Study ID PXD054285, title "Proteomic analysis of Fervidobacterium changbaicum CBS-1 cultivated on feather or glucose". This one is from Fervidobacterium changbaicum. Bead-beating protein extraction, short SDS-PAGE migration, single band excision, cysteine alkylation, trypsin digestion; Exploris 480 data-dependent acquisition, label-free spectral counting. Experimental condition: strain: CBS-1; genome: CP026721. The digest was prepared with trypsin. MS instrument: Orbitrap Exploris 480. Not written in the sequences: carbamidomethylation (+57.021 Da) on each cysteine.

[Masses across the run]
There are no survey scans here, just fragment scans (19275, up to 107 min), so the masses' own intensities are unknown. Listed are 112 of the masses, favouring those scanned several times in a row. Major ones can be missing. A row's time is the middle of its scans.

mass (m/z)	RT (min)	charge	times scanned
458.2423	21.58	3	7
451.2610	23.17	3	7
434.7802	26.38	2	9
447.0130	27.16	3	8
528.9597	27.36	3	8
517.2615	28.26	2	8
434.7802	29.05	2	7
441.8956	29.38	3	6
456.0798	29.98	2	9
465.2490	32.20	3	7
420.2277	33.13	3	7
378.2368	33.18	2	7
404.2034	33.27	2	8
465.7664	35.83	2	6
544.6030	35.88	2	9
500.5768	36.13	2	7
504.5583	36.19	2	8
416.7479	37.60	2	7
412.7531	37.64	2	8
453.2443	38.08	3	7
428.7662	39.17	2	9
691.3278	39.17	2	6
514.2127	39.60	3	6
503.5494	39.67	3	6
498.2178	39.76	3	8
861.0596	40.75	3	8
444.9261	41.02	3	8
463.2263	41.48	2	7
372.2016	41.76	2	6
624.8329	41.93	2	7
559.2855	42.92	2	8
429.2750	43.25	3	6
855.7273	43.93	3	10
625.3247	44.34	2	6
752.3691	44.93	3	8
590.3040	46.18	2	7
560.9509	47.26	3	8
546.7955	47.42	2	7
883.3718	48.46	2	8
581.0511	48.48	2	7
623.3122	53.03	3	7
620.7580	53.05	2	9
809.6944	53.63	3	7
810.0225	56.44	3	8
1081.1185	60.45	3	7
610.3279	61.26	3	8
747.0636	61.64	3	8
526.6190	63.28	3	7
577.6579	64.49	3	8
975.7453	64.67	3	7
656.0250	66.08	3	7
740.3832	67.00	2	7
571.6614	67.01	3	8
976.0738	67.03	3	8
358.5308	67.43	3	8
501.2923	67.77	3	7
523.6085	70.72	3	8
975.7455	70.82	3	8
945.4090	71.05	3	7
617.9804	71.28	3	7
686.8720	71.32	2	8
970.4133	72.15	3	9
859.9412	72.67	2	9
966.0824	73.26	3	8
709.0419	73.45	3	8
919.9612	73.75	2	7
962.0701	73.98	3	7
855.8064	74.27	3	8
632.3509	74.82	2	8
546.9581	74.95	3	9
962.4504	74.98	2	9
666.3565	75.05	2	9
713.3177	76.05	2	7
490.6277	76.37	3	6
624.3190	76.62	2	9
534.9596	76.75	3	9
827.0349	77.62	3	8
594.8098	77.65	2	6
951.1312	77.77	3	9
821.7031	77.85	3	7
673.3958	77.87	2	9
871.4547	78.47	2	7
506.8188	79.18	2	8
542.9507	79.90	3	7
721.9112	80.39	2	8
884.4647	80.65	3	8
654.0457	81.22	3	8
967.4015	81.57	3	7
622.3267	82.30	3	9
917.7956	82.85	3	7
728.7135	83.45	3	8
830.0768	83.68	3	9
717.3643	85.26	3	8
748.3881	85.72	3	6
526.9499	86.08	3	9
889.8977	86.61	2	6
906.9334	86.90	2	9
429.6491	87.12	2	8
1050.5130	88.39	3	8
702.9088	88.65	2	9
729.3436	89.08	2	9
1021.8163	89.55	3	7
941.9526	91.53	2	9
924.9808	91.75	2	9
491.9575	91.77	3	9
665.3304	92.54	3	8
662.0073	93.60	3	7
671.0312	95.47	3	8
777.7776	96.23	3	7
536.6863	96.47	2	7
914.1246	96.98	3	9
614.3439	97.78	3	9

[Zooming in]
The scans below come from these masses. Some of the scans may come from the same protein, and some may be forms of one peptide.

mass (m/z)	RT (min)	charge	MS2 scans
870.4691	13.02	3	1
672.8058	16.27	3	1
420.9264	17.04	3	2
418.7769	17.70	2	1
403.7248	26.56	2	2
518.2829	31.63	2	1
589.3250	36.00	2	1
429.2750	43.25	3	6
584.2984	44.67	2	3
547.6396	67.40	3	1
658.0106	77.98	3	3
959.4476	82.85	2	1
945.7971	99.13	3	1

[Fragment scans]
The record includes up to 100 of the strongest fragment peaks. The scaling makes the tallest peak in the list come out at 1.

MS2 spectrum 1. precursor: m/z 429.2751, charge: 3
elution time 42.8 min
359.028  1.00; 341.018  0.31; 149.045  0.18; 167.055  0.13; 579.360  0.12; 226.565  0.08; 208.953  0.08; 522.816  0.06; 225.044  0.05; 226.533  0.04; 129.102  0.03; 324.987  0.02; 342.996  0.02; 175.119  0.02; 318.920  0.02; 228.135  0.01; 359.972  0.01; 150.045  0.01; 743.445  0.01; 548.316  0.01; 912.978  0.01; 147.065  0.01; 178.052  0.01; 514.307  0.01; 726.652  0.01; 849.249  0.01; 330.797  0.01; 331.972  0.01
Potential peptides:
1. KLNLLRPIYR 90%
Peaks accounted for: y9++ (579.360) | y8++ (522.816) | y1 (175.119) | y4 (548.316) | y8-NH3++ (514.307)

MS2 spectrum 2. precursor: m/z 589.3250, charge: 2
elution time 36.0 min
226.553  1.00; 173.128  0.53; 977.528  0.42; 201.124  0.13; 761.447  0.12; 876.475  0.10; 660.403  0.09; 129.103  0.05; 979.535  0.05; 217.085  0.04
Potential peptides:
1. TVTDTSSVIVR 90%
Peaks accounted for: a2 (173.128) | y9 (977.528) | b2 (201.124) | y7 (761.447) | y8 (876.475) | y6 (660.403)

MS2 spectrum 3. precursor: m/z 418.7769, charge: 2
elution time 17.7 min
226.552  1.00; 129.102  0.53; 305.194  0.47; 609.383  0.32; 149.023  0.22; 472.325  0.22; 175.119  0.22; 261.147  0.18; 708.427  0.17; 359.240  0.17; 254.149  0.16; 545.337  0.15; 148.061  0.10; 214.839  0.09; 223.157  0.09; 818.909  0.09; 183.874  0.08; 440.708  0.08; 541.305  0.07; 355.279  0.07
Potential peptides:
1. KVHIALR 98%
Protein: Small ribosomal subunit protein uS13 (rpsM, A0ABX5QRF7)
Peaks accounted for: y5++ (305.194) | y5 (609.383) | y4 (472.325) | y1 (175.119) | y3 (359.240)

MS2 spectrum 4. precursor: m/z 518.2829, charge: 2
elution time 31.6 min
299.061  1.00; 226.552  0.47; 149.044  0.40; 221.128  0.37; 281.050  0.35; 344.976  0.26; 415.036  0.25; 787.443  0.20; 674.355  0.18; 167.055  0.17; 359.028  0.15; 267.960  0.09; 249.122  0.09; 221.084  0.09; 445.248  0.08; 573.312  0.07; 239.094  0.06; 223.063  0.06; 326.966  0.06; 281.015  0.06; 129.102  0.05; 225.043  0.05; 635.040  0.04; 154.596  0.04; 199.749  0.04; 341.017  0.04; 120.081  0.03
Potential peptides:
1. TFLTQQAAR 99%
Protein: Phosphotransferase (CBS1_00655, A0AAE5XC92)
Peaks accounted for: a2 (221.128) | y7 (787.443) | y6 (674.355) | b2 (249.122) | y4 (445.248) | y5 (573.312) | immonium F (120.081)

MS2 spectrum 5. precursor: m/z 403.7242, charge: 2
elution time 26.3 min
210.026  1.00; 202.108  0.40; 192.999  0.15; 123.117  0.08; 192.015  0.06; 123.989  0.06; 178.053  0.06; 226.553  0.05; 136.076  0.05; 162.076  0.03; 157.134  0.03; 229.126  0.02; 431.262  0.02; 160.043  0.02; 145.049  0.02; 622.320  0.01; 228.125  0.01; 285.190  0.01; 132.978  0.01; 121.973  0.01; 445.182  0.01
Potential peptides:
1. AIFEAQK 60%
2. something else 40%
Protein: ABC transporter substrate-binding protein (CBS1_04840, A0ABX5QRL8), if the peptide is right
Peaks accounted for: a2 (157.134) | y4-H2O++ (229.126) | y5 (622.320)

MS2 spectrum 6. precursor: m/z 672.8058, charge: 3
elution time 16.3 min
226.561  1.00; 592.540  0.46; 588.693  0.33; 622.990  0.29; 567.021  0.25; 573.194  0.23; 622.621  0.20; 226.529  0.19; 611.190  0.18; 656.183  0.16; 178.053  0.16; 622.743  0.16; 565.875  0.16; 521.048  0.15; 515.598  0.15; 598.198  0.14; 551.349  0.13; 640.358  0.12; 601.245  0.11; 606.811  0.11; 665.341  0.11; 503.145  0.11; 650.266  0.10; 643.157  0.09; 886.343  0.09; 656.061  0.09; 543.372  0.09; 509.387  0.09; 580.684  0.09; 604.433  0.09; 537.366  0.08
Potential peptides: no confident match

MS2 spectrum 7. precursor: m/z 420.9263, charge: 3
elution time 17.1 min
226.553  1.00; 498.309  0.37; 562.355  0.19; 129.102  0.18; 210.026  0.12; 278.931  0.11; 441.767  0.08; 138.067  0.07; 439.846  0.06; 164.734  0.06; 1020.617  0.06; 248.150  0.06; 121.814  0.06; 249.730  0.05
Potential peptides:
1. HKLGLPVRGQR 90%
Protein: Small ribosomal subunit protein uS13 (rpsM, A0ABX5QRF7)
Peaks accounted for: y9++ (498.309) | y10++ (562.355) | y8++ (441.767) | b2-H2O (248.150)

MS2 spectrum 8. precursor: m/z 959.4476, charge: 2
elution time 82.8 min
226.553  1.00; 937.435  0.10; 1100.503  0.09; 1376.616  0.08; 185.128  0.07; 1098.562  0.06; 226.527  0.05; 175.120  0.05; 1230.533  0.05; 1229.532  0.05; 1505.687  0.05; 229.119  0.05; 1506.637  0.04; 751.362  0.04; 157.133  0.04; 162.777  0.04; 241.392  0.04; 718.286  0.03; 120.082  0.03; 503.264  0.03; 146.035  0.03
Potential peptides:
1. ALVEEFEYADTFEQAR 99%
Protein: ABC transporter substrate-binding protein (CBS1_04840, A0ABX5QRL8)
Peaks accounted for: y8 (937.435) | y9 (1100.503) | y11 (1376.616) | b2 (185.128) | y1 (175.120) | y10 13C (1230.533) | y10 (1229.532) | y6 (751.362) | a2 (157.133) | immonium F (120.082) | y4 (503.264)

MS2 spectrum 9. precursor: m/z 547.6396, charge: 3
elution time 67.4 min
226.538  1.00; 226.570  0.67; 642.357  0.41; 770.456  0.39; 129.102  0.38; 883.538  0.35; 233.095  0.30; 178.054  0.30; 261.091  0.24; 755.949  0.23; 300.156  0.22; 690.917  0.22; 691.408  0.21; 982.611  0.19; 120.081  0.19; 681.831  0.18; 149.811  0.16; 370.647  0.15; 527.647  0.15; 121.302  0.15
Potential peptides:
1. MEVGELVLKGEIPAR 90%
Peaks accounted for: y6 (642.357) | y7 (770.456) | y8 (883.538) | a2 (233.095) | b2 (261.091) | int. GEL (300.156) | y13++ (690.917) | y9 (982.611)

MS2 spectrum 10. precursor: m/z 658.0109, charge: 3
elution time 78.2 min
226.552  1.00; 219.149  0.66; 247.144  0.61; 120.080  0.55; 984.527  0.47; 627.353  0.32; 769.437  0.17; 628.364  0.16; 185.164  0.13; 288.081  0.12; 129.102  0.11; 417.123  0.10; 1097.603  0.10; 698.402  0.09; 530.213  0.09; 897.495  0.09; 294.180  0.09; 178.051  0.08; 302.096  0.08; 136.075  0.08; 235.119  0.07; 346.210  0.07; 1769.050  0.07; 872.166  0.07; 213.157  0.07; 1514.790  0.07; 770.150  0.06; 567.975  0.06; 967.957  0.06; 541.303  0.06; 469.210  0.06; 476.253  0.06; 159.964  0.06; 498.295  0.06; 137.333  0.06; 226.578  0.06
Potential peptides:
1. VFVIDGDEISQAAPHVFK 99%
Peaks accounted for: a2 (219.149) | b2 (247.144) | immonium F (120.080) | y9 (984.527) | y5 (627.353) | y7 (769.437) | int. DGD (288.081) | y1-H2O (129.102) | int. DGDE (417.123) | y10 (1097.603) | y6 (698.402) | y8 (897.495) | y2 (294.180) | int. GDE (302.096) | int. PH (235.119) | b3 (346.210)

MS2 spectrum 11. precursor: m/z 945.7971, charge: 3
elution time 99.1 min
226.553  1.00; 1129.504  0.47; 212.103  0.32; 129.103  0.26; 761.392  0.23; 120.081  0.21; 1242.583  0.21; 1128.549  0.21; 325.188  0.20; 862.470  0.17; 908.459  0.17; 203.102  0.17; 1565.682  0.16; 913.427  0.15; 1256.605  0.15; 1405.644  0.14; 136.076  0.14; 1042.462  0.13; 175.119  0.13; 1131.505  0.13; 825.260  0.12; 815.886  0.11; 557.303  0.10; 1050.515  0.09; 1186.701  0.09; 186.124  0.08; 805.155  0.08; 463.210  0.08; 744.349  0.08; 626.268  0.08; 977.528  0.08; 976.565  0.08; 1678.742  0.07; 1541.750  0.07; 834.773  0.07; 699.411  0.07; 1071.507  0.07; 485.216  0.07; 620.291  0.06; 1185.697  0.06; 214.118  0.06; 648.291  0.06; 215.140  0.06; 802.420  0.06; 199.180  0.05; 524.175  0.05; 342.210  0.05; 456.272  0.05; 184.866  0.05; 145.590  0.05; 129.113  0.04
Potential peptides:
1. TSIKFPFDNMLDGIQGYFGFPEGVR 90%
Protein: ABC transporter substrate-binding protein (CBS1_04840, A0ABX5QRL8)
Peaks accounted for: y7 (761.392) | immonium F (120.081) | y10 (1128.549) | y8 (908.459) | y11 (1256.605) | immonium Y (136.076) | y1 (175.119) | y5 (557.303) | b9 (1050.515) | y11-NH3++ (620.291) | immonium R (129.113)

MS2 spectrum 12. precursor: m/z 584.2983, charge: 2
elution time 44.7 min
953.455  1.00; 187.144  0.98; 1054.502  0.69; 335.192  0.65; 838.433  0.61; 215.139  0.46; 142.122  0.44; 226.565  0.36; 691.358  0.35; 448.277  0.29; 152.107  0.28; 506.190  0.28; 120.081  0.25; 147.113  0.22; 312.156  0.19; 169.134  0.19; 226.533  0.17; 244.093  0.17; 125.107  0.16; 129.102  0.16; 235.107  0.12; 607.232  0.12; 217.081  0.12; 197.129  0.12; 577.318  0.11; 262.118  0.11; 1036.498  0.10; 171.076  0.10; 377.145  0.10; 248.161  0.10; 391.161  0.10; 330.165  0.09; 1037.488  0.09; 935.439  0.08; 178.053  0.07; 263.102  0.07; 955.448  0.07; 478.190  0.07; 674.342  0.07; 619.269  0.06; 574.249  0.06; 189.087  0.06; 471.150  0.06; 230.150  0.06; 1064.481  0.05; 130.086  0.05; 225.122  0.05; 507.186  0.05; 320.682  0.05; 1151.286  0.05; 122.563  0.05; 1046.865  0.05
Potential peptides:
1. LTDFNEISTK 99%
Protein: ABC transporter substrate-binding protein (CBS1_04840, A0ABX5QRL8)
Peaks accounted for: y8 (953.455) | a2 (187.144) | y9 (1054.502) | y3 (335.192) | y7 (838.433) | b2 (215.139) | y6 (691.358) | y4 (448.277) | int. DFNE (506.190) | immonium F (120.081) | y1 (147.113) | b3-H2O (312.156) | int. NE (244.093) | y1-H2O (129.102) | int. DF-CO (235.107) | int. TD (217.081) | b2-H2O (197.129) | y5 (577.318) | int. FN (262.118) | y9-H2O (1036.498) | int. ST-H2O (171.076) | int. DFN (377.145) | y2 (248.161) | int. FNE (391.161) | b3 (330.165) | y9-NH3 (1037.488) | y8-H2O (935.439) | int. DF (263.102) | int. TDFN (478.190) | y6-NH3 (674.342) | b5-NH3 (574.249) | int. ST (189.087) | y2-H2O (230.150) | y1-NH3 (130.086)

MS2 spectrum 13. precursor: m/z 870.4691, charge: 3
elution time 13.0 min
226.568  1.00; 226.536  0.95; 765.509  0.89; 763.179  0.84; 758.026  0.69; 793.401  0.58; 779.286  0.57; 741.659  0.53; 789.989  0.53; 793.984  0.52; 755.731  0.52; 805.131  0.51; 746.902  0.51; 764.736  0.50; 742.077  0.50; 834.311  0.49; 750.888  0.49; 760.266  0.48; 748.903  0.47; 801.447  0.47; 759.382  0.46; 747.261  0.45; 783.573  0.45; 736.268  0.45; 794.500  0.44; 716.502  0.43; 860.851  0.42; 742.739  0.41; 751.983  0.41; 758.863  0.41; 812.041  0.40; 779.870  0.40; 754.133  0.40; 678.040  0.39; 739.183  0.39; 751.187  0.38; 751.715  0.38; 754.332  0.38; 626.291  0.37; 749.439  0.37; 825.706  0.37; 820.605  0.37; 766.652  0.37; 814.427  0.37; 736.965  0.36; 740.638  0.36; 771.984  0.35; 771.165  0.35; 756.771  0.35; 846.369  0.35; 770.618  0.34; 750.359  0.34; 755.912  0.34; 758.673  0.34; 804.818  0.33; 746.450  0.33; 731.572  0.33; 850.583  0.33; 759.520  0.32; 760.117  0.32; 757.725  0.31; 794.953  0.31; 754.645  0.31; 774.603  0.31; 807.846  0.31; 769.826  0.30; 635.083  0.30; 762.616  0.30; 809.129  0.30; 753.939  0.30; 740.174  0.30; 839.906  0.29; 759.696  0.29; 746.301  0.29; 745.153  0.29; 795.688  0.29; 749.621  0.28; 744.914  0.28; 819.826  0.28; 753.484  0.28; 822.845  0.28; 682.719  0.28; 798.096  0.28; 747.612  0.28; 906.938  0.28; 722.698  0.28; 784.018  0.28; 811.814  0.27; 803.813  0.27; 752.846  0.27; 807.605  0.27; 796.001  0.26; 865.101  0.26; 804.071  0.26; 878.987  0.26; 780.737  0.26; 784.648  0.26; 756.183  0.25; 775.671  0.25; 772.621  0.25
Potential peptides: no reliable match

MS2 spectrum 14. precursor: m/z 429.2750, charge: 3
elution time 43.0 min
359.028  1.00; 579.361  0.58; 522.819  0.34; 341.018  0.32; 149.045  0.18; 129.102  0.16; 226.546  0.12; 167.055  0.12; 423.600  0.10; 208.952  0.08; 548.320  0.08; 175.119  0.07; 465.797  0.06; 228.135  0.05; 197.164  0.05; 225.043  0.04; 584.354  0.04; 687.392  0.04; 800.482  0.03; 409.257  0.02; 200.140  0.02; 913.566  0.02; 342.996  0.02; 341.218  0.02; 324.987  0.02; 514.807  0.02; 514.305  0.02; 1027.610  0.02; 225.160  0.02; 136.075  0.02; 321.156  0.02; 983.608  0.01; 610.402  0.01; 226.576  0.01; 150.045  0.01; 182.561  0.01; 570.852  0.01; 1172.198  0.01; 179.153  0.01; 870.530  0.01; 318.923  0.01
The same precursor as scan 1 and at about the same time. The peaks in common include scan 1's y1, y4, y8++ and y9++.
Potential peptides:
1. KLNLLRPIYR 99%
Peaks accounted for: y9++ (579.361) | y8++ (522.819) | parent-NH3+++ (423.600) | y4 (548.320) | y1 (175.119) | y7++ (465.797) | y5-NH3 (687.392) | y6-NH3 (800.482) | y6++ (409.257) | y7-NH3 (913.566) | int. LNL (341.218) | y8-NH3++ 13C (514.807) | y8-NH3++ (514.305) | y8-NH3 (1027.610) | b2-NH3 (225.160) | immonium Y (136.075) | y2-NH3 (321.156) | y9-NH3++ (570.852)

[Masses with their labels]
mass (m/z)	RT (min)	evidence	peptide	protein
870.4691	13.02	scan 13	unassigned	-
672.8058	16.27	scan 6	unassigned	-
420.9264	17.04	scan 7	HKLGLPVRGQR	rpsM
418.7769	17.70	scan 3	KVHIALR	rpsM
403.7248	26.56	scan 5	AIFEAQK (uncertain)	ABC transporter substrate-binding protein (A0ABX5QRL8), if the peptide is right
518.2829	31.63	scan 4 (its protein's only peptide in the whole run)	TFLTQQAAR	Phosphotransferase (A0AAE5XC92) (rests on one peptide)
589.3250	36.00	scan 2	TVTDTSSVIVR	-
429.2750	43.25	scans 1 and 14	KLNLLRPIYR	-
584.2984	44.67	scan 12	LTDFNEISTK	ABC transporter substrate-binding protein (A0ABX5QRL8)
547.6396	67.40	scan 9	MEVGELVLKGEIPAR	-
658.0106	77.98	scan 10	VFVIDGDEISQAAPHVFK	-
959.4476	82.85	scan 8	ALVEEFEYADTFEQAR	ABC transporter substrate-binding protein (A0ABX5QRL8)
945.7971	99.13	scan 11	TSIKFPFDNMLDGIQGYFGFPEGVR	ABC transporter substrate-binding protein (A0ABX5QRL8)

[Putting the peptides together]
- Scans 3 and 7: 2 peptides of Small ribosomal subunit protein uS13 (rpsM, A0ABX5QRF7). These scans cover residues 14-20 and 92-102 of its 123 residues.
- Scans 8, 11 and 12: 3 peptides of ABC transporter substrate-binding protein (CBS1_04840, A0ABX5QRL8). These scans cover residues 474-483, 532-547 and 577-601 of its 604 residues. Scan 5 may belong here too.